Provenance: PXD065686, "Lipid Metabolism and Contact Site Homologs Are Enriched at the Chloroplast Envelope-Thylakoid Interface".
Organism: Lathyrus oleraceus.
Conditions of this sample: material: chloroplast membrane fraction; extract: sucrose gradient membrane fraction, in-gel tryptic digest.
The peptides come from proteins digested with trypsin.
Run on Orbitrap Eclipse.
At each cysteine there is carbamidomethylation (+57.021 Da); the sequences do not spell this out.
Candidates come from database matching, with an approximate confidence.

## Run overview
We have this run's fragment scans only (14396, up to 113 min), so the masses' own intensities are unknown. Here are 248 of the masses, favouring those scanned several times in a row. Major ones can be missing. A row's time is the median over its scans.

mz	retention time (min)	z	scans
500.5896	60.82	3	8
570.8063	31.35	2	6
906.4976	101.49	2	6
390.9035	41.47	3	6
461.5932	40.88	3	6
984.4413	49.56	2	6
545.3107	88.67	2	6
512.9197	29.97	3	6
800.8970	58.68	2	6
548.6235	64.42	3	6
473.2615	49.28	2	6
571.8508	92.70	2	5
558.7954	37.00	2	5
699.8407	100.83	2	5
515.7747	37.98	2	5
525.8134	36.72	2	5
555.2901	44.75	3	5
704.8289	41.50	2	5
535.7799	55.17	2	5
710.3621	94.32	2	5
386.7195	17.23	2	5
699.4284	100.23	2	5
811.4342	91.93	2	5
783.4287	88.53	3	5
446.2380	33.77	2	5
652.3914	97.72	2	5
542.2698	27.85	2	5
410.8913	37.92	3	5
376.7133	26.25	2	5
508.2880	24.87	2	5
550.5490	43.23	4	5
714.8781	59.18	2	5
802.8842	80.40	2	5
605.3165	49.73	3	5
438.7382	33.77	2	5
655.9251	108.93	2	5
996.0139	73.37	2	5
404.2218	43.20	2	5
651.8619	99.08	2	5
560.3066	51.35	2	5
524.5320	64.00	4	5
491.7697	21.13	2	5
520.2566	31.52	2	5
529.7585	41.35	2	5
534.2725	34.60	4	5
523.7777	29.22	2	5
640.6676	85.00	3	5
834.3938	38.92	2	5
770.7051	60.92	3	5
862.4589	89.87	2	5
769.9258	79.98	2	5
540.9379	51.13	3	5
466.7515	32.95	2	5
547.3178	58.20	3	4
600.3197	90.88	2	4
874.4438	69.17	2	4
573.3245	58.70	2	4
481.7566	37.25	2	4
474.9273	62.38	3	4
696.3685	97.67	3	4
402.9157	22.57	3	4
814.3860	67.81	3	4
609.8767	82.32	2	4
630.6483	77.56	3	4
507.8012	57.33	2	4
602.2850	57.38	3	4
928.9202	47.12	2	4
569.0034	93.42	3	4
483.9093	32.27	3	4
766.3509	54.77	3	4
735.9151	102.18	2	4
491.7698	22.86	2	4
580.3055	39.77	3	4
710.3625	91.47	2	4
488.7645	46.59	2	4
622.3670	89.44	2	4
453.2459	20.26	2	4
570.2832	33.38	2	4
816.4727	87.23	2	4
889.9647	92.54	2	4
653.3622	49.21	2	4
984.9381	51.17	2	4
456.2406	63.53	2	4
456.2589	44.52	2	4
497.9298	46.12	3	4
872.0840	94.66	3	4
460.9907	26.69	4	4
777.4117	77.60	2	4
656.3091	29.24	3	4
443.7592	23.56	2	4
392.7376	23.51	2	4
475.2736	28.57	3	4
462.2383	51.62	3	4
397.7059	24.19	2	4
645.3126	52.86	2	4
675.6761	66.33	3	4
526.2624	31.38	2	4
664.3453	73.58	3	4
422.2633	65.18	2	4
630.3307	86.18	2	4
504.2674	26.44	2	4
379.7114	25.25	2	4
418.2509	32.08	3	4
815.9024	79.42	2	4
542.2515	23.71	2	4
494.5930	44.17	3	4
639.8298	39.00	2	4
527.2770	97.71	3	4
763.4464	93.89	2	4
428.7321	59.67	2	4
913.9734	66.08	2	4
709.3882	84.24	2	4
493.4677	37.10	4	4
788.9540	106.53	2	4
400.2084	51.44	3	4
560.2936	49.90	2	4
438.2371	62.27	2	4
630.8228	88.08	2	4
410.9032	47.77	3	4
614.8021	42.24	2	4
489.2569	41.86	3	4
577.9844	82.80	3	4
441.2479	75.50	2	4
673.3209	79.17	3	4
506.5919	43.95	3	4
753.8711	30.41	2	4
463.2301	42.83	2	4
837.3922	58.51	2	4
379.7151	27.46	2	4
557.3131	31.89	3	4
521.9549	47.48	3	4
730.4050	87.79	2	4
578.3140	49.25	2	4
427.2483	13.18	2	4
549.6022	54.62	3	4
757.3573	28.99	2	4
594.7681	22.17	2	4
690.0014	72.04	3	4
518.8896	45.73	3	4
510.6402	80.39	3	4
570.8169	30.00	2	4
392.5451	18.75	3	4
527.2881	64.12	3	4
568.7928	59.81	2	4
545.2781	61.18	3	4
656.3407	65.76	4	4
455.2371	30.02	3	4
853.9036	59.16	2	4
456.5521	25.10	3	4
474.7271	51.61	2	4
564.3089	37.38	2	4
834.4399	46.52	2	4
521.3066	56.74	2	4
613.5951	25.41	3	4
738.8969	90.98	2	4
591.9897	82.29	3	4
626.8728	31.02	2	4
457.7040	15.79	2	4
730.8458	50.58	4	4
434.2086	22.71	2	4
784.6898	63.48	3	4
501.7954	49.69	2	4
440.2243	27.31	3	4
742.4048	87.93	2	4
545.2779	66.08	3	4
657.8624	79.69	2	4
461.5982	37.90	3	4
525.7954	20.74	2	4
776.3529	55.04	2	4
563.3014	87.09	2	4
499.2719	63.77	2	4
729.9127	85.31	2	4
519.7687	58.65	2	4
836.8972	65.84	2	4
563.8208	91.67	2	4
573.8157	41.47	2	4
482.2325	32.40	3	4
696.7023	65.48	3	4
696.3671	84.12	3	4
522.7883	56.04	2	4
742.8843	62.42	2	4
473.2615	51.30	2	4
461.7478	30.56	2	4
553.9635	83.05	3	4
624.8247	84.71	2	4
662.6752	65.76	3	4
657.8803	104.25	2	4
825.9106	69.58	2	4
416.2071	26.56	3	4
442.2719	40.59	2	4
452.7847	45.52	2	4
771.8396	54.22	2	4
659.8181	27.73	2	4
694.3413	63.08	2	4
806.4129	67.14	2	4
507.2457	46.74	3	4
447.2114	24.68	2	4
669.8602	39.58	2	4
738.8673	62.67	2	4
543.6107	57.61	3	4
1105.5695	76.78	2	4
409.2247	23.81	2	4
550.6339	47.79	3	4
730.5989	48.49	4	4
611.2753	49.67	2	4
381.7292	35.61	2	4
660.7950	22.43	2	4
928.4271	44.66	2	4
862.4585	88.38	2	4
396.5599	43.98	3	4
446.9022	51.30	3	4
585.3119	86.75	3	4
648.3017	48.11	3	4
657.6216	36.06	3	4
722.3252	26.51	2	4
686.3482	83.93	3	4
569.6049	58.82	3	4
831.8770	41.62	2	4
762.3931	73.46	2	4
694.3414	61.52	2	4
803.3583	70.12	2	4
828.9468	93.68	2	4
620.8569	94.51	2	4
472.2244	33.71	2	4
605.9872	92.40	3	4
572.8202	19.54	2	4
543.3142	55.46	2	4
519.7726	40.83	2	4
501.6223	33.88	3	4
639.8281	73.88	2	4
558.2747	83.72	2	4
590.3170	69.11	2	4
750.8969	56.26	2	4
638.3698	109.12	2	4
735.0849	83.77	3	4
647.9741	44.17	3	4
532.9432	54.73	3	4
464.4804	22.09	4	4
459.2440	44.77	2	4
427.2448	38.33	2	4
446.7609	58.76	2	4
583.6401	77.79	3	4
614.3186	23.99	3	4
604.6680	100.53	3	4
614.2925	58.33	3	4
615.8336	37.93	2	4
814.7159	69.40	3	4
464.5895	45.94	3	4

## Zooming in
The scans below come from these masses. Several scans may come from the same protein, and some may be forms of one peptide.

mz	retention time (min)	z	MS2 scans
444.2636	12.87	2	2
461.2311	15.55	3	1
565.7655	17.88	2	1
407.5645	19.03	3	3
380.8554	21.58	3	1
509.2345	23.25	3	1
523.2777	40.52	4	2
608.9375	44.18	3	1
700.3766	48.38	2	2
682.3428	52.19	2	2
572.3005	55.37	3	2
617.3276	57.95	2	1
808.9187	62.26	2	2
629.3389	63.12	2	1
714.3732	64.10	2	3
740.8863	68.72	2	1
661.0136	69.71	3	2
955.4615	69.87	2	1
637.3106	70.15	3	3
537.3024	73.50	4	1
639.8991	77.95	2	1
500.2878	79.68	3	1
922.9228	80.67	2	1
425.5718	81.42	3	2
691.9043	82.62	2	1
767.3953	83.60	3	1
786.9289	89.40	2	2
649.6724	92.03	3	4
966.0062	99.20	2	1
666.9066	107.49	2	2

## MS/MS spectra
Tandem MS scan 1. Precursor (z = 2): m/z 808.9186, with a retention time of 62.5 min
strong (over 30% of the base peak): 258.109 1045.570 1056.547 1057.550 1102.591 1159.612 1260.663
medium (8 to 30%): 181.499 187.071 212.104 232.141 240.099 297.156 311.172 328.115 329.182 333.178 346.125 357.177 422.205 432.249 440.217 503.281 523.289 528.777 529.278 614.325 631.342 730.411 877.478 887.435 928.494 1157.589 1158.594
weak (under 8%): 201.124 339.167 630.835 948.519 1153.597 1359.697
Labelled peaks: 187.071 b2 | 201.124 int VT | 212.104 int GGP | 240.099 b3-H2O | 258.109 b3 | 329.182 a4 | 333.178 y3 | 339.167 b4-H2O | 357.177 b4 | 432.249 y4 | 440.217 b5-H2O | 503.281 y5 | 523.289 y10^2+ | 630.835 y13^2+ | 631.342 y6 | 730.411 y7 | 877.478 y8 | 887.435 b10 | 948.519 y9 | 1045.570 y10 | 1102.591 y11 | 1159.612 y12 | 1260.663 y13
Candidate peptides:
* EGAVTGGPAFVQAVGEK, 99%

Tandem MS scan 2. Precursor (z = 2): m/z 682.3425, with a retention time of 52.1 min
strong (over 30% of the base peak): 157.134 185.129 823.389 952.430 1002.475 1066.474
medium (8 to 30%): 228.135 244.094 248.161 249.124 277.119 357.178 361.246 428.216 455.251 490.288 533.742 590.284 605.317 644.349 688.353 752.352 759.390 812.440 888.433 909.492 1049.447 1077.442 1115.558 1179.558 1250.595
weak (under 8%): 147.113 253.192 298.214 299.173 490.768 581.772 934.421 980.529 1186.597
Labelled peaks: 147.113 y1 | 157.134 a2 | 185.129 b2 | 228.135 int IN | 244.094 int NE | 248.161 y2 | 298.214 b3 | 299.173 int AIN | 357.178 int INE | 361.246 y3 | 428.216 int AINE | 490.288 y4 | 533.742 y9^2+ | 581.772 y10-NH3^2+ | 590.284 y10^2+ | 605.317 y5 | 688.353 y6-CH4SO | 752.352 y6 | 759.390 y7-CH4SO | 823.389 y7 | 888.433 y8-CH4SO | 934.421 y8-H2O | 952.430 y8 | 1002.475 y9-CH4SO | 1049.447 y9-NH3 | 1066.474 y9 | 1115.558 y10-CH4SO | 1179.558 y10 | 1186.597 y11-CH4SO | 1250.595 y11
Candidate peptides:
* IAINEAM[Oxidation]DELTK, 99%

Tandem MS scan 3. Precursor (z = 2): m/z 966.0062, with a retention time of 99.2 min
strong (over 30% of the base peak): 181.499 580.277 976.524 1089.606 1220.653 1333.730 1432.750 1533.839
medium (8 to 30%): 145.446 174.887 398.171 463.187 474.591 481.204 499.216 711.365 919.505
Labelled peaks: 398.171 b4 | 481.204 b5-H2O | 499.216 b5 | 580.277 b6-H2O | 711.365 b7 | 919.505 y9 | 976.524 y10 | 1089.606 y11 | 1220.653 y12 | 1333.730 y13 | 1533.839 y15
Candidate peptides:
* DPNATVIMLGTGTGIAPFR, 90%

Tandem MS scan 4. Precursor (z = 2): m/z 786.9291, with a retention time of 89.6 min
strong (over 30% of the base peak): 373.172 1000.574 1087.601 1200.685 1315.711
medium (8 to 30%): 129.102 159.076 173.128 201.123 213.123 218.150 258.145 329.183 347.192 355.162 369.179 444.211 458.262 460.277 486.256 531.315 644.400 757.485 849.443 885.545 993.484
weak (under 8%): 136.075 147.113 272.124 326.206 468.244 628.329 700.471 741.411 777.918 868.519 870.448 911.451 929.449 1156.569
Labelled peaks: 129.102 y1-H2O | 147.113 y1 | 159.076 b2 | 201.123 y2-NH3 | 218.150 y2 | 258.145 b3 | 272.124 int GVD | 329.183 y3-H2O | 347.192 y3 | 355.162 b4-H2O | 373.172 b4 | 444.211 int LSDQ | 458.262 a5 | 460.277 y4 | 468.244 b5-H2O | 486.256 b5 | 531.315 y5 | 644.400 y6 | 757.485 y7 | 777.918 precursor-H2O^2+ | 868.519 y8-NH3 | 885.545 y8 | 911.451 b9-H2O | 929.449 b9 | 1000.574 y9 | 1087.601 y10 | 1200.685 y11 | 1315.711 y12
Candidate peptides:
* TGVDLSDQILALEAK, 99%

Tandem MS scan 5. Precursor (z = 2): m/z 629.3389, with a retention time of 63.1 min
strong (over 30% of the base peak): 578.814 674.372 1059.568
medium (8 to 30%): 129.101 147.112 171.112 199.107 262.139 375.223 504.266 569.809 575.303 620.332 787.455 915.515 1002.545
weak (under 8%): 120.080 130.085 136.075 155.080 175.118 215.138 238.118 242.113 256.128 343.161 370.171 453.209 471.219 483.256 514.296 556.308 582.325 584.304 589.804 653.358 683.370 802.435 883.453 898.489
Labelled peaks: 129.101 y1-H2O | 130.085 y1-NH3 | 147.112 y1 | 155.080 int PG | 171.112 a2 | 199.107 b2 | 238.118 b3-H2O | 242.113 int PGS | 256.128 b3 | 262.139 y2 | 343.161 b4 | 370.171 int PGSQ | 375.223 y3 | 453.209 b5-H2O | 471.219 b5 | 483.256 int PGSQI | 504.266 y4 | 556.308 a6 | 569.809 y11-H2O^2+ | 575.303 y5 | 578.814 y11^2+ | 582.325 int PGSQIV | 584.304 b6 | 620.332 precursor-H2O^2+ | 674.372 y6 | 683.370 b7 | 787.455 y7 | 883.453 b9 | 898.489 y8-NH3 | 915.515 y8 | 1002.545 y9 | 1059.568 y10
Candidate peptides:
* TPGSQIVAELDK, 99%

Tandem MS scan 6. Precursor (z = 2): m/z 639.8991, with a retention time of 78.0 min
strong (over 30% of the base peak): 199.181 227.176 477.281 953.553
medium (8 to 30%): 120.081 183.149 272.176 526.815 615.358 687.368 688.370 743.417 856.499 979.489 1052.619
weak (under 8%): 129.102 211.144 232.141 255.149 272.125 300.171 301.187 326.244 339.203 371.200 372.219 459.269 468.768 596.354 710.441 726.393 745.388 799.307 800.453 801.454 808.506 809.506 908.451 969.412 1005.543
Labelled peaks: 183.149 int PL-CO | 199.181 a2 | 211.144 int PL | 227.176 b2 | 232.141 y2 | 326.244 b3 | 339.203 int PLQ | 459.269 y4 | 468.768 y9-NH3^2+ | 477.281 y9^2+ | 526.815 y10^2+ | 615.358 y6 | 726.393 y7-NH3 | 743.417 y7 | 856.499 y8 | 953.553 y9 | 1052.619 y10
Candidate peptides:
* LIVPLQGVVQGR, 99%

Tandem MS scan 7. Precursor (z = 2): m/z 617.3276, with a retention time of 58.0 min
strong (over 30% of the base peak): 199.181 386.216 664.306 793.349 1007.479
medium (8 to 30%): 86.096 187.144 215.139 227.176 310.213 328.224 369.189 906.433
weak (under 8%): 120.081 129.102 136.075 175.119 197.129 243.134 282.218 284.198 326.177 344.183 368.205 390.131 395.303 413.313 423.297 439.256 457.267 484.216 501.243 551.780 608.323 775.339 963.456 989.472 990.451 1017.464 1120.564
Labelled peaks: 86.096 immonium L/I | 136.075 immonium Y | 175.119 y1 | 187.144 int IT-CO | 197.129 int IT-H2O | 199.181 a2 | 215.139 int IT | 227.176 b2 | 243.134 int IE | 310.213 b3-H2O | 328.224 b3 | 344.183 int TIE | 368.205 y3-H2O | 369.189 y3-NH3 | 386.216 y3 | 423.297 b4-H2O | 457.267 int ITIE | 484.216 y4-NH3 | 501.243 y4 | 551.780 y9-H2O^2+ | 608.323 precursor-H2O^2+ | 664.306 y5 | 775.339 y6-H2O | 793.349 y6 | 906.433 y7 | 989.472 y8-H2O | 990.451 y8-NH3 | 1007.479 y8 | 1120.564 y9
Candidate peptides:
* IITIEYDPNR, 99%

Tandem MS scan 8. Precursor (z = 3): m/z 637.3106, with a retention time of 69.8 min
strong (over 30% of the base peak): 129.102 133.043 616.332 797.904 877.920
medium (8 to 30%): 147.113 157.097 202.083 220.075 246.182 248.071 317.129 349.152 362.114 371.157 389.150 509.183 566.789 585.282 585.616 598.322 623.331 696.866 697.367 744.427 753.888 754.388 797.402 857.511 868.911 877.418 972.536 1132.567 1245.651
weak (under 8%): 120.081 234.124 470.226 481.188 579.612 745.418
Labelled peaks: 120.081 immonium F | 129.102 a2 | 133.043 immonium C(cam) | 147.113 y1 | 157.097 b2 | 202.083 int SN | 220.075 int CS-CO | 246.182 y2 | 248.071 int CS | 317.129 b3 | 349.152 int SNF | 362.114 int CSN | 371.157 int PGSE | 389.150 int LCD | 470.226 int PGSEV | 509.183 int CSNF | 566.789 y10^2+ | 585.282 y15^3+ | 585.616 y15^3+ 13C | 598.322 y6-H2O | 616.332 y6 | 623.331 y11^2+ | 696.866 y12^2+ | 697.367 y12^2+ 13C | 744.427 y7 | 753.888 y13^2+ | 754.388 y13^2+ 13C | 797.402 y14^2+ | 797.904 y14^2+ 13C | 857.511 y8 | 868.911 y15-NH3^2+ | 877.418 y15^2+ | 877.920 y15^2+ 13C | 972.536 y9 | 1132.567 y10 | 1245.651 y11
Candidate peptides:
* GVCSNFLCDLKPGSEVK, 99%

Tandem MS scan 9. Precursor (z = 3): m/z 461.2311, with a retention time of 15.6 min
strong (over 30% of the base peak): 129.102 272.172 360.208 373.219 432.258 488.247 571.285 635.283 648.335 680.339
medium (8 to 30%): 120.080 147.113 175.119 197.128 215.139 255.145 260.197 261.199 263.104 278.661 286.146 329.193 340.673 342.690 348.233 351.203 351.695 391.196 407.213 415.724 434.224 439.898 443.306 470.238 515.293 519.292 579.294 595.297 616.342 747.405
Labelled peaks: 120.080 immonium F | 129.102 b2^2+ | 175.119 y1 | 255.145 y2-NH3 | 263.104 int FD | 272.172 y2 | 373.219 y3 | 391.196 int KFD | 439.898 precursor-CH4SO^3+ | 470.238 y4-H2O | 488.247 y4 | 519.292 b4 | 571.285 y5-CH4SO | 635.283 y5 | 648.335 b5 | 747.405 b6
Candidate peptides:
* KKFDEVM[Oxidation]DTPR, 99%

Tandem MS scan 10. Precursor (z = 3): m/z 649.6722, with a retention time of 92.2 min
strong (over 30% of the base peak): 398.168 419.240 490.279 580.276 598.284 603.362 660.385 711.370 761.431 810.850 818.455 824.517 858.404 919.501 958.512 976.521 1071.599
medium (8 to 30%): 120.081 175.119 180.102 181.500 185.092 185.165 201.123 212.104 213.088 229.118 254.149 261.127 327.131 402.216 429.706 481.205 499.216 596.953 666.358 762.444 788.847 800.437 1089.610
Relative to scan 3, the neutral mass is about 16.00 Da heavier. Recurring here: scan 3's b4, b5, b7, y9, y10 and y11.
Labelled peaks: 120.081 immonium F | 175.119 y1 | 185.092 a2 | 201.123 int TV | 212.104 int PN | 213.088 b2 | 261.127 int IM[Oxidation] | 327.131 b3 | 398.168 b4 | 402.216 y3-NH3 | 419.240 y3 | 481.205 b5-H2O | 490.279 y4 | 499.216 b5 | 580.276 b6-H2O | 598.284 b6 | 603.362 y5 | 660.385 y6 | 666.358 y13-H2O^2+ | 711.370 b7 | 761.431 y7 | 800.437 y8-H2O | 818.455 y8 | 858.404 b8 | 919.501 y9 | 958.512 y10-H2O | 976.521 y10 | 1071.599 y11-H2O | 1089.610 y11
Candidate peptides:
* DPNATVIM[Oxidation]LGTGTGIAPFR, 99%

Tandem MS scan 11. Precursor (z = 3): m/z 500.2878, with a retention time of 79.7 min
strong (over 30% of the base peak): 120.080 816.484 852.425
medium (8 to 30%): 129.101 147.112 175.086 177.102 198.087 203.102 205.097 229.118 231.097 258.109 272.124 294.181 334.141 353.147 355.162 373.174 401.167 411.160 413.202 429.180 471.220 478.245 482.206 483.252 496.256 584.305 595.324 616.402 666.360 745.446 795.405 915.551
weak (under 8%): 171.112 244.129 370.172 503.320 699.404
Compared with scan 5, the neutral mass is about 241.18 Da heavier. Recurring here: scan 5's b5, b6 and y1. Shifted by that mass: that scan's y2 to 503.320 (y4 here), y3 to 616.402 (y5 here), y4 to 745.446 (y6 here), y5 to 816.484 (y7 here), y6 to 915.551 (y8 here).
Labelled peaks: 129.101 y1-H2O | 147.112 y1 | 171.112 a2 | 370.172 int PGSQ | 471.220 b5 | 503.320 y4 | 584.305 b6 | 616.402 y5 | 699.404 y13^2+ | 745.446 y6 | 816.484 y7 | 915.551 y8
Candidate peptides:
* TPGSQIVAELDKLK, 99%

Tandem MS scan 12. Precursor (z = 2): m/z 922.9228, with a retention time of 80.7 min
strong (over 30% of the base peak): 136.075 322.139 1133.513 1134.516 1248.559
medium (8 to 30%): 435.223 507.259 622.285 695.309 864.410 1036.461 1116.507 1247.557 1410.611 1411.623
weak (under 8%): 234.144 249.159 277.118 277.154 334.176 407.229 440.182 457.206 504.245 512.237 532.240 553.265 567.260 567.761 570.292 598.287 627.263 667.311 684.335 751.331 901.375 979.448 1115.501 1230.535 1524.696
Labelled peaks: 136.075 immonium Y | 234.144 y2 | 249.159 int YL-CO | 277.154 int YL | 322.139 b3 | 334.176 int GYL | 407.229 a4 | 435.223 b4 | 507.259 y4 | 512.237 int PGDLE | 567.260 y10^2+ | 567.761 y10^2+ 13C | 570.292 a5 | 598.287 b5 | 622.285 y5 | 627.263 int PGDLED | 695.309 b6-NH3 | 751.331 y6 | 864.410 y7 | 979.448 y8 | 1036.461 y9 | 1115.501 y10-H2O | 1133.513 y10 | 1134.516 y10 13C | 1230.535 y11-NH3 | 1247.557 y11 | 1410.611 y12
Candidate peptides:
* TGYLYNPGDLEDCLSK, 99%

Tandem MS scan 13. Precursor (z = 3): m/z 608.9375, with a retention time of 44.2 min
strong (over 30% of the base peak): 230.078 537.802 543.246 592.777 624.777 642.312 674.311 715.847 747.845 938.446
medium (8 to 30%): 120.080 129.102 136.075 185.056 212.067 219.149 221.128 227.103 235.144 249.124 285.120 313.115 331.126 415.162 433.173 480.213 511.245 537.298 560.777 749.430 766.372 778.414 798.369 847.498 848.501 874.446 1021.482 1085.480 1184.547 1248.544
Labelled peaks: 120.080 immonium F | 129.102 y1-H2O | 136.075 immonium Y | 212.067 b2-H2O | 221.128 int TF-CO | 230.078 b2 | 249.124 int TF | 313.115 b3-H2O | 331.126 b3 | 480.213 y4 | 511.245 y9-CH4SO^2+ | 543.246 y9^2+ | 592.777 y10-CH4SO^2+ | 624.777 y10^2+ | 642.312 y11-CH4SO^2+ | 674.311 y11^2+ | 715.847 y12-CH4SO^2+ | 747.845 y12^2+ | 766.372 y13-CH4SO^2+ | 778.414 y7 | 798.369 y13^2+ | 874.446 y8-CH4SO | 938.446 y8 | 1021.482 y9-CH4SO | 1085.480 y9 | 1184.547 y10-CH4SO | 1248.544 y10
Candidate peptides:
* DNTFVYM[Oxidation]CGLKGM[Oxidation]EK, 99%

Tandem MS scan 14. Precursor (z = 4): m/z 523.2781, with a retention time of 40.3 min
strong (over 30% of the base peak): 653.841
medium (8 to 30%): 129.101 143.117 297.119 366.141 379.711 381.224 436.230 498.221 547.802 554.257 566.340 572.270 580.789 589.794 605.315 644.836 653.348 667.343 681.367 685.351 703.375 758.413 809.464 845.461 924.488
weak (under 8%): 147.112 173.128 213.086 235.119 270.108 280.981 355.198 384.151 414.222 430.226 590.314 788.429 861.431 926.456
Labelled peaks: 129.101 y1-H2O | 147.112 y1 | 213.086 int PD | 235.119 int PH | 270.108 int PDG | 297.119 b3-H2O | 381.224 y3 | 384.151 b4-H2O | 436.230 y12^3+ | 498.221 b5-NH3 | 547.802 y10^2+ | 554.257 b6-H2O | 566.340 y5 | 572.270 b6 | 605.315 y11^2+ | 644.836 y12-H2O^2+ | 653.841 y12^2+ | 667.343 b7-H2O | 681.367 y6 | 685.351 b7 | 703.375 y13^2+ | 788.429 y15^2+ | 809.464 y7 | 924.488 y8
Candidate peptides:
* EGQSIGIVPDGIDKN[Deamidated]GKPHK, 99%

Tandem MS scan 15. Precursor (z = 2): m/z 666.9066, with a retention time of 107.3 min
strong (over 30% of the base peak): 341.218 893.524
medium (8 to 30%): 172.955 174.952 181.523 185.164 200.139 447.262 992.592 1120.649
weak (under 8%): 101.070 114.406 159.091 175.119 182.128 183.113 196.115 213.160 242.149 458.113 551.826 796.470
Labelled peaks: 101.070 immonium Q | 175.119 y1 | 185.164 a2 | 213.160 b2 | 242.149 int IQ | 341.218 b3 | 447.262 y7^2+ | 551.826 y9-H2O^2+ | 796.470 y6 | 893.524 y7 | 992.592 y8 | 1120.649 y9
Candidate peptides:
* VIQVPTFLFIR, 99%

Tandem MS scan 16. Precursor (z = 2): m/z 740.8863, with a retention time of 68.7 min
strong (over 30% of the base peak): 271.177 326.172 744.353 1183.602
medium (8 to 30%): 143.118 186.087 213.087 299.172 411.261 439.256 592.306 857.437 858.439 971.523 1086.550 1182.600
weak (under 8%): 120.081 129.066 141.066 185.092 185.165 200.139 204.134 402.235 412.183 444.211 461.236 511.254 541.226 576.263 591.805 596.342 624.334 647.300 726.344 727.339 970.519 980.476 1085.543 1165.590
Labelled peaks: 129.066 b2 | 186.087 b3 | 204.134 y2 | 271.177 a4 | 299.172 b4 | 326.172 int IPD | 412.183 int PADQ | 439.256 int IPDI | 444.211 y4-NH3 | 461.236 y4 | 511.254 b6 | 541.226 int PADQE | 576.263 y5 | 591.805 y11^2+ | 596.342 a7 | 624.334 b7 | 647.300 y6 | 726.344 y7-H2O | 744.353 y7 | 857.437 y8 | 970.519 y9 | 1085.543 y10 | 1182.600 y11
Candidate peptides:
* AGGIPDIIPADQEGK, 99%

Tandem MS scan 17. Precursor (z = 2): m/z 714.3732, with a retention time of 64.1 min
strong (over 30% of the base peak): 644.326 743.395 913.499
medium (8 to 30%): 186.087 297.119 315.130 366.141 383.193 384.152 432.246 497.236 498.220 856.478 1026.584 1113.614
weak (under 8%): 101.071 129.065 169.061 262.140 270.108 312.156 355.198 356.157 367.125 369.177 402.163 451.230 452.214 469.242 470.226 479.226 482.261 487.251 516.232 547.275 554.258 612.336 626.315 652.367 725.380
Labelled peaks: 101.071 immonium Q | 169.061 b2-H2O | 186.087 int GQ | 262.140 y2 | 270.108 int PDG | 297.119 b3-H2O | 312.156 int VPD | 315.130 b3 | 369.177 int VPDG | 383.193 int PDGI | 384.152 b4-H2O | 402.163 b4 | 432.246 y4 | 497.236 b5-H2O | 498.220 b5-NH3 | 547.275 y5 | 554.258 b6-H2O | 612.336 y12-H2O^2+ | 626.315 y6-H2O | 644.326 y6 | 725.380 y7-H2O | 743.395 y7 | 856.478 y8 | 913.499 y9 | 1026.584 y10 | 1113.614 y11
Candidate peptides:
* EGQSIGIVPDGIDK, 99%

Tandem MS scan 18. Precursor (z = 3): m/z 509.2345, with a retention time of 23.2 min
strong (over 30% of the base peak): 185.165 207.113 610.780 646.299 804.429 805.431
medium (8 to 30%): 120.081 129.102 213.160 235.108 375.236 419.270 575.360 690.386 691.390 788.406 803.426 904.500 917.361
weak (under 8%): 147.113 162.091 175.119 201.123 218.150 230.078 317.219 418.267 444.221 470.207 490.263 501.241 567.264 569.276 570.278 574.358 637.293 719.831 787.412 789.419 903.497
Labelled peaks: 120.081 immonium F | 175.119 y1 | 201.123 int IS | 207.113 a2 | 235.108 b2 | 375.236 y3 | 490.263 y4 | 501.241 y8-NH3^2+ | 567.264 y9^2+ | 610.780 y10^2+ | 637.293 y11-H2O^2+ | 646.299 y11^2+ | 719.831 y12^2+
Candidate peptides:
* SFASDQERDDISR, 99%

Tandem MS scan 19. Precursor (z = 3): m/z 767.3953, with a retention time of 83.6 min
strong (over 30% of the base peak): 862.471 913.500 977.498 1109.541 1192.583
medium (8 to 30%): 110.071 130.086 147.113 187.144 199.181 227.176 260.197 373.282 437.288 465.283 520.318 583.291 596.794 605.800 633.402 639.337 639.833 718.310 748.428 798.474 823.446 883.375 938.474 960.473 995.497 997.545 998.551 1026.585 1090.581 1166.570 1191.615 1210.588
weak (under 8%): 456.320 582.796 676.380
Labelled peaks: nothing assigned
Candidate peptides: unknown
Several fragments fit a peptide of similar m/z: IITHPNFNGNTLDNDIM[Oxidation]LIK [z=3] - 147.113 y1 | 227.176 b2 | 260.197 y2 | 373.282 y3 | 465.283 b4 | 520.318 y4 | 633.402 y5 | 676.380 b6 | 748.428 y6 | 823.446 b7 | 862.471 y7 | 977.498 y8 | 1090.581 y9

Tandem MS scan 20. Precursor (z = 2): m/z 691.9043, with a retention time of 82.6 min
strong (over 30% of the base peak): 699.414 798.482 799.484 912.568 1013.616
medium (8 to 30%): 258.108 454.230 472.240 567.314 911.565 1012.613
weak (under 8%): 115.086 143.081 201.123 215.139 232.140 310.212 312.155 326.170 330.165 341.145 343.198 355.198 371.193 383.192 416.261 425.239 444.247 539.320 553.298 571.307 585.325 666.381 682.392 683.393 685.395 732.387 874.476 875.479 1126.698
Labelled peaks: 115.086 a2 | 143.081 b2 | 215.139 int LT | 232.140 y2 | 258.108 b3 | 310.212 int LVP | 312.155 int DLT-H2O | 330.165 int DLT | 343.198 a4 | 355.198 int PSVA | 371.193 b4 | 416.261 y4 | 444.247 a5 | 454.230 b5-H2O | 472.240 b5 | 567.314 b6-H2O | 585.325 b6 | 666.381 b7-H2O | 682.392 y7-NH3 | 683.393 precursor-NH3^2+ | 699.414 y7 | 798.482 y8 | 911.565 y9 | 1012.613 y10
Candidate peptides:
* AADLTLVPSVAIGR, 99%

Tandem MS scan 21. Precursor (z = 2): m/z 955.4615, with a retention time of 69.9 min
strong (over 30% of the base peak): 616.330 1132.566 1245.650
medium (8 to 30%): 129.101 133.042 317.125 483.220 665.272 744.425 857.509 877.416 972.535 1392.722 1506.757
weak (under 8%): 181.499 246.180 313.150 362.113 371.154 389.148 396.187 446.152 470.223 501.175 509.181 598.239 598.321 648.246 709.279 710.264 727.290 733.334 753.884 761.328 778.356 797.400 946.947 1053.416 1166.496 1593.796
Same neutral mass as scan 8, in a different charge state and at about the same time. Recurring here: that scan's y7, y8, y9, y10, y11, y13^2+, y14^2+ and y15^2+.
Labelled peaks: 129.101 a2 | 133.042 immonium C(cam) | 246.180 y2 | 317.125 b3 | 362.113 int CSN | 371.154 int PGSE | 389.148 int LCD | 470.223 int PGSEV | 501.175 b5-NH3 | 509.181 int CSNF | 598.321 y6-H2O | 616.330 y6 | 648.246 b6-NH3 | 665.272 b6 | 744.425 y7 | 753.884 y13^2+ | 761.328 b7-NH3 | 778.356 b7 | 797.400 y14^2+ | 857.509 y8 | 877.416 y15^2+ | 946.947 precursor-NH3^2+ | 972.535 y9 | 1053.416 b9 | 1132.566 y10 | 1166.496 b10 | 1245.650 y11 | 1392.722 y12 | 1506.757 y13 | 1593.796 y14
Candidate peptides:
* GVCSNFLCDLKPGSEVK, 99%

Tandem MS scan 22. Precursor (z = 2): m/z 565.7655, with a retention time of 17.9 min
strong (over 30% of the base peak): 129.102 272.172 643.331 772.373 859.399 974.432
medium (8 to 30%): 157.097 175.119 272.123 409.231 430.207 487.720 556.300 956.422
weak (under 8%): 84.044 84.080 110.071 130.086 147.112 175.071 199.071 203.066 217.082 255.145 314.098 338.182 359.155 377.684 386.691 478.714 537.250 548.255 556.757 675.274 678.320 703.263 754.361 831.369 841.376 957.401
Labelled peaks: 84.044 immonium E-H2O | 110.071 immonium H | 129.102 a2 | 157.097 b2 | 175.071 int DS-CO | 175.119 y1 | 199.071 int SE-H2O | 203.066 int DS | 217.082 int SE | 255.145 y2-NH3 | 272.123 b3 | 272.172 y2 | 359.155 b4 | 377.684 y6-H2O^2+ | 386.691 y6^2+ | 409.231 y3 | 430.207 y7^2+ | 478.714 b9^2+ | 487.720 y8^2+ | 537.250 y9^2+ | 556.300 y4 | 556.757 precursor-H2O^2+ | 643.331 y5 | 754.361 y6-H2O | 772.373 y6 | 859.399 y7 | 956.422 b9 | 957.401 y8-NH3 | 974.432 y8
Candidate peptides:
* GVDSESFHPR, 99%

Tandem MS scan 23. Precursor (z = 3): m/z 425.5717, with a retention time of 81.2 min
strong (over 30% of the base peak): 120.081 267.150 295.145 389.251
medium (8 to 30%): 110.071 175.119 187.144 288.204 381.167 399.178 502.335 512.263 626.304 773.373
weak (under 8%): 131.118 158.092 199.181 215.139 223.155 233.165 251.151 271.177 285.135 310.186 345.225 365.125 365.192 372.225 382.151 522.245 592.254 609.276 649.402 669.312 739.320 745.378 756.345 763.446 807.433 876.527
Labelled peaks: 110.071 immonium H | 120.081 immonium F | 158.092 y1-NH3 | 175.119 y1 | 187.144 int IT-CO | 215.139 int IT | 223.155 int HI-CO | 251.151 int HI | 271.177 y2-NH3 | 285.135 int FH | 288.204 y2 | 365.192 int HIN | 372.225 y3-NH3 | 381.167 b3-H2O | 382.151 b3-NH3 | 389.251 y3 | 399.178 b3 | 502.335 y4 | 512.263 b4 | 609.276 b5-NH3 | 626.304 b5 | 649.402 y5 | 745.378 a6 | 756.345 b6-NH3 | 763.446 y6 | 773.373 b6 | 876.527 y7
Candidate peptides:
* NFHINFITLR, 99%

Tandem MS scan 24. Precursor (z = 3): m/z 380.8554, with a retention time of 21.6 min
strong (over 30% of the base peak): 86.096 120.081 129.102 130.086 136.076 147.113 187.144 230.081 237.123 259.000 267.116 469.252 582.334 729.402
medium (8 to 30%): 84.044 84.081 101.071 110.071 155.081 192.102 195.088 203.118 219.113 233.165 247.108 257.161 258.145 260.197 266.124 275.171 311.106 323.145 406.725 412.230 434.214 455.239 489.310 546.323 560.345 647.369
Labelled peaks: 84.044 immonium Q-NH3 | 84.081 immonium K-NH3 | 86.096 immonium L/I | 101.071 immonium Q | 110.071 immonium H | 120.081 immonium F | 129.102 y1-H2O | 130.086 y1-NH3 | 136.076 immonium Y | 147.113 y1 | 195.088 int GH | 237.123 a2 | 247.108 b2-H2O | 257.161 y2-H2O | 258.145 y2-NH3 | 266.124 int HQ | 275.171 y2 | 311.106 int YM[Oxidation] | 323.145 int GHQ | 412.230 y3 | 455.239 int FIGH | 469.252 y4 | 582.334 y5 | 729.402 y6
Candidate peptides:
* TYM[Oxidation]FIGHQK, 99%

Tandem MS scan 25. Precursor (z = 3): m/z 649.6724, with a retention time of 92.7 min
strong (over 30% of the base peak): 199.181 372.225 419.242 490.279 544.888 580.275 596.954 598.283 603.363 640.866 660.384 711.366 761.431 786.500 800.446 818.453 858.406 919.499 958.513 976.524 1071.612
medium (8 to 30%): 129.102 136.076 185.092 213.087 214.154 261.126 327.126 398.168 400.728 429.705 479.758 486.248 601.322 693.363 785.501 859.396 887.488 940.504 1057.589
The same precursor as scan 10 and at about the same time. Recurring here: that scan's y3, y4, y5, y6, y7, y8, y9 and y10.
Labelled peaks: 185.092 a2 | 213.087 b2 | 261.126 int IM[Oxidation] | 327.126 b3 | 398.168 b4 | 400.728 y8-H2O^2+ | 419.242 y3 | 479.758 y10-H2O^2+ | 490.279 y4 | 580.275 b6-H2O | 598.283 b6 | 603.363 y5 | 660.384 y6 | 693.363 b7-H2O | 711.366 b7 | 761.431 y7 | 800.446 y8-H2O | 818.453 y8 | 858.406 b8 | 919.499 y9 | 958.513 y10-H2O | 976.524 y10
Candidate peptides:
* DPNATVIM[Oxidation]LGTGTGIAPFR, 99%

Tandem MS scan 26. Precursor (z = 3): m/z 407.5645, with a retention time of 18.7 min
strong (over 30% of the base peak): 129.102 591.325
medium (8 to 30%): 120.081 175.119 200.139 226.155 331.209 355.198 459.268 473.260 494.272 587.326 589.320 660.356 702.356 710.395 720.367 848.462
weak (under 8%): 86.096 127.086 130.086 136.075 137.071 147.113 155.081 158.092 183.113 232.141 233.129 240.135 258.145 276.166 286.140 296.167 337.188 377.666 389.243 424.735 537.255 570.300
Labelled peaks: 120.081 immonium F | 136.075 immonium Y | 158.092 y1-NH3 | 175.119 y1 | 226.155 int KP | 232.141 y2 | 240.135 int KE-H2O | 258.145 int KE | 296.167 y5^2+ | 331.209 y3 | 337.188 int PKE-H2O | 355.198 int PKE | 424.735 y7^2+ | 473.260 y8^2+ | 494.272 y4 | 591.325 y5 | 702.356 y6-H2O | 720.367 y6 | 848.462 y7
Candidate peptides:
* FKPKEPYVGR, 99%

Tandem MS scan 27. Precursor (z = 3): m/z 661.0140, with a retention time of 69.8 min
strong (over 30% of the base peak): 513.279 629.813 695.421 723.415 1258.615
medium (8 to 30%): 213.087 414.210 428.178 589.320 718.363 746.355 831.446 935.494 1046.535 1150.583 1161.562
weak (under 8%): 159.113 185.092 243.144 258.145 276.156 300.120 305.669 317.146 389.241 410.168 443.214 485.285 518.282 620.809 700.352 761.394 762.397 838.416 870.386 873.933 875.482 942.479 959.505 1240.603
Labelled peaks: 185.092 int PD-CO | 213.087 int PD | 258.145 y2-H2O | 276.156 y2 | 300.120 int PDS | 305.669 b5^2+ | 389.241 y3 | 414.210 b3 | 428.178 int PDSQ | 443.214 int IEAE | 485.285 a4 | 513.279 b4 | 518.282 y4 | 589.320 y5 | 620.809 y11-H2O^2+ | 629.813 y11^2+ | 695.421 a6 | 700.352 y6-H2O | 718.363 y6 | 723.415 b6 | 831.446 y7 | 935.494 b8 | 942.479 y8-NH3 | 959.505 y8 | 1046.535 y9 | 1150.583 b10 | 1161.562 y10 | 1240.603 y11-H2O | 1258.615 y11
Candidate peptides:
* RQEVPIPDSQIEAEIEK, 99%

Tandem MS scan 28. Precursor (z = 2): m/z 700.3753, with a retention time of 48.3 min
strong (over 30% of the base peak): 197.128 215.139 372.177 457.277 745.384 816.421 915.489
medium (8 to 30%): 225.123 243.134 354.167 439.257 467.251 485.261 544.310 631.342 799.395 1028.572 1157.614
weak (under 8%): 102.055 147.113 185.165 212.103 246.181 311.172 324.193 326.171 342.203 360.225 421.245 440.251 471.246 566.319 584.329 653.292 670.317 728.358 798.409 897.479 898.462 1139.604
Labelled peaks: 102.055 a1 | 147.113 y1 | 212.103 int PN | 215.139 a2 | 225.123 b2-H2O | 243.134 b2 | 246.181 y2 | 311.172 int PNV | 324.193 int EIV-H2O | 342.203 int EIV | 354.167 b3-H2O | 360.225 y3 | 372.177 b3 | 440.251 y4-NH3 | 457.277 y4 | 467.251 b4-H2O | 485.261 b4 | 544.310 y5 | 566.319 b5-H2O | 584.329 b5 | 631.342 y6 | 728.358 y7-NH3 | 745.384 y7 | 798.409 y8-H2O | 799.395 y8-NH3 | 816.421 y8 | 897.479 y9-H2O | 898.462 y9-NH3 | 915.489 y9 | 1028.572 y10 | 1139.604 y11-H2O | 1157.614 y11
Candidate peptides:
* EIEIVANSSPNVK, 99%

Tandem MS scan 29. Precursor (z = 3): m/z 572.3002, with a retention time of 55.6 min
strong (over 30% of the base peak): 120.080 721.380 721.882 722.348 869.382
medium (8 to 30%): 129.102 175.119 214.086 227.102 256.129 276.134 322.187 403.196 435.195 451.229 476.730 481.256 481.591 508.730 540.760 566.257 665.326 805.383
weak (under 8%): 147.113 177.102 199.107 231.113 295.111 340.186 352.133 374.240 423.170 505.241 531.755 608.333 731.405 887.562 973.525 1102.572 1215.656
Labelled peaks: 129.102 y1-H2O | 147.113 y1 | 256.129 b3-H2O | 374.240 y3 | 481.256 y12^3+ | 481.591 y12^3+ 13C | 608.333 y10^2+ | 721.380 y12^2+ | 721.882 y12^2+ 13C | 731.405 y6 | 973.525 y8 | 1102.572 y9 | 1215.656 y10
Candidate peptides:
* SSVPEIEELNKDVQK, 90%

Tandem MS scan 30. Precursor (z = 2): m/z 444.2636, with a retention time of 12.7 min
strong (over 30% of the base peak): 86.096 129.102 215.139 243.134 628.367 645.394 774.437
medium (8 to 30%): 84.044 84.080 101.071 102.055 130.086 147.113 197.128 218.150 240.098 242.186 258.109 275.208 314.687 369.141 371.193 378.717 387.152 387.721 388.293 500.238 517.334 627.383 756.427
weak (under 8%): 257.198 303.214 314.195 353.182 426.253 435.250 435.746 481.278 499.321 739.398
Labelled peaks: 84.044 immonium E-H2O | 84.080 immonium K-NH3 | 86.096 immonium L/I | 101.071 immonium Q | 102.055 immonium E | 129.102 y1-H2O | 130.086 y1-NH3 | 147.113 y1 | 215.139 a2 | 240.098 int EQ-H2O | 242.186 int LK | 243.134 b2 | 257.198 y2-H2O | 258.109 int EQ | 275.208 y2 | 314.195 y5-H2O^2+ | 314.687 y5-NH3^2+ | 353.182 b3-H2O | 369.141 int EQE-H2O | 371.193 b3 | 378.717 y6-H2O^2+ | 387.152 int EQE | 387.721 y6^2+ | 388.293 y3 | 435.746 precursor-NH3^2+ | 499.321 y4-H2O | 500.238 b4 | 517.334 y4 | 627.383 y5-H2O | 628.367 y5-NH3 | 645.394 y5 | 756.427 y6-H2O | 774.437 y6
Candidate peptides:
* LEQELKK, 99%

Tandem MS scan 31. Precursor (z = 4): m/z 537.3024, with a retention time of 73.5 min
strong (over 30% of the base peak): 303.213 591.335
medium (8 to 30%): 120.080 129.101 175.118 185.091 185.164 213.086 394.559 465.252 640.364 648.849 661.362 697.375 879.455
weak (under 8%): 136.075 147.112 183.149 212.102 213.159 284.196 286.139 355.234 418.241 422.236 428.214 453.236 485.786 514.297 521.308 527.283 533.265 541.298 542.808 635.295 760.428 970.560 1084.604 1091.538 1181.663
Labelled peaks: 175.118 y1 | 185.091 int PD-CO | 185.164 a2 | 212.102 int PGG | 213.086 int PD | 213.159 b2 | 284.196 b3 | 286.139 int IDG | 303.213 y2 | 355.234 b4 | 394.559 y11^3+ | 418.241 y3 | 422.236 int PGGPL | 465.252 y13^3+ | 485.786 y8^2+ | 514.297 y9^2+ | 521.308 int PGGPLV | 533.265 y4 | 542.808 y10^2+ | 591.335 y11^2+ | 640.364 b7 | 648.849 y12^2+ | 661.362 y5 | 697.375 y13^2+ | 760.428 y6 | 970.560 y8 | 1084.604 y10 | 1181.663 y11
Candidate peptides:
* LVAAIDGLPDPGGPLVKDDKR, 99%

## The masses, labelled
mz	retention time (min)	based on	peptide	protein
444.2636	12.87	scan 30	LEQELKK	ACCA
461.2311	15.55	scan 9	KKFDEVM[Oxidation]DTPR	ACCA
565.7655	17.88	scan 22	GVDSESFHPR	Sulfoquinovosyl transferase sqd2 (A0A9D4XY39)
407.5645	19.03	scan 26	FKPKEPYVGR	PETH
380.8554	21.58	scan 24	TYM[Oxidation]FIGHQK	ACCA
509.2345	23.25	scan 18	SFASDQERDDISR	Heat shock 70 kDa protein 16 (A0A9D4WX15)
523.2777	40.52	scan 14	EGQSIGIVPDGIDKN[Deamidated]GKPHK	PETH
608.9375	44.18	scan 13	DNTFVYM[Oxidation]CGLKGM[Oxidation]EK	PETH
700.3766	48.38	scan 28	EIEIVANSSPNVK	ACCA
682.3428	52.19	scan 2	IAINEAM[Oxidation]DELTK	ACCA
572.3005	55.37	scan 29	SSVPEIEELNKDVQK	ACCA
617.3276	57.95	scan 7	IITIEYDPNR	rpl2
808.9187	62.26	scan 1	EGAVTGGPAFVQAVGEK	TPM domain-containing protein (A0A9D4WBK9)
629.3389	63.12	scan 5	TPGSQIVAELDK	ACCA
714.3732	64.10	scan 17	EGQSIGIVPDGIDK	PETH
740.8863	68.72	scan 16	AGGIPDIIPADQEGK	Sulfoquinovosyl transferase sqd2 (A0A9D4XY39)
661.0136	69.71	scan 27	RQEVPIPDSQIEAEIEK	ACCA
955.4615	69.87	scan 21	GVCSNFLCDLKPGSEVK	PETH
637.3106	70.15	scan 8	GVCSNFLCDLKPGSEVK	PETH
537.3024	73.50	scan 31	LVAAIDGLPDPGGPLVKDDKR	TPM domain-containing protein (A0A9D4WBK9)
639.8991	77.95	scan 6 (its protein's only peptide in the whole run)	LIVPLQGVVQGR	1-aminocyclopropane-1-carboxylate synthase (A0A9D5GXL2) (rests on one peptide)
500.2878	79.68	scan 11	TPGSQIVAELDKLK	ACCA
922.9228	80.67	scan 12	TGYLYNPGDLEDCLSK	Sulfoquinovosyl transferase sqd2 (A0A9D4XY39)
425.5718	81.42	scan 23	NFHINFITLR	TPM domain-containing protein (A0A9D4WBK9)
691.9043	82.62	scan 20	AADLTLVPSVAIGR	Sulfoquinovosyl transferase sqd2 (A0A9D4XY39)
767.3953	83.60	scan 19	unknown	-
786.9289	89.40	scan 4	TGVDLSDQILALEAK	ACCA
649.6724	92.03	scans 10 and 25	DPNATVIM[Oxidation]LGTGTGIAPFR	PETH
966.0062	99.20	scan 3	DPNATVIMLGTGTGIAPFR	PETH
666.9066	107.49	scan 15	VIQVPTFLFIR	Variant 2 (A0A9D5A259)

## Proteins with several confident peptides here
- Scans 1, 23 and 31: 3 peptides of TPM domain-containing protein (KIW84_064017, A0A9D4WBK9). These scans cover residues 131-140, 180-196 and 226-246 of its 289 residues.
- Scans 2, 4, 5, 9, 11, 24, 27, 28, 29 and 30: 10 peptides of Acetyl-coenzyme A carboxylase carboxyl transferase subunit alpha, chloroplastic (ACCA, Q41008). These scans cover residues 116-130, 196-204, 372-383, 430-446, 491-504, 691-707 and 772-799 of its 875 residues.
- Scans 3, 8, 10, 13, 14, 17, 21, 25 and 26: 6 peptides of Ferredoxin--NADP reductase, leaf isozyme, chloroplastic (PETH, P10933). These scans cover residues 78-87, 118-137, 176-192, 206-224 and 311-325 of its 360 residues.
- Scans 12, 16, 20 and 22: 4 peptides of Sulfoquinovosyl transferase sqd2 (KIW84_034248, A0A9D4XY39). These scans cover residues 250-263, 282-291 and 408-438 of its 511 residues.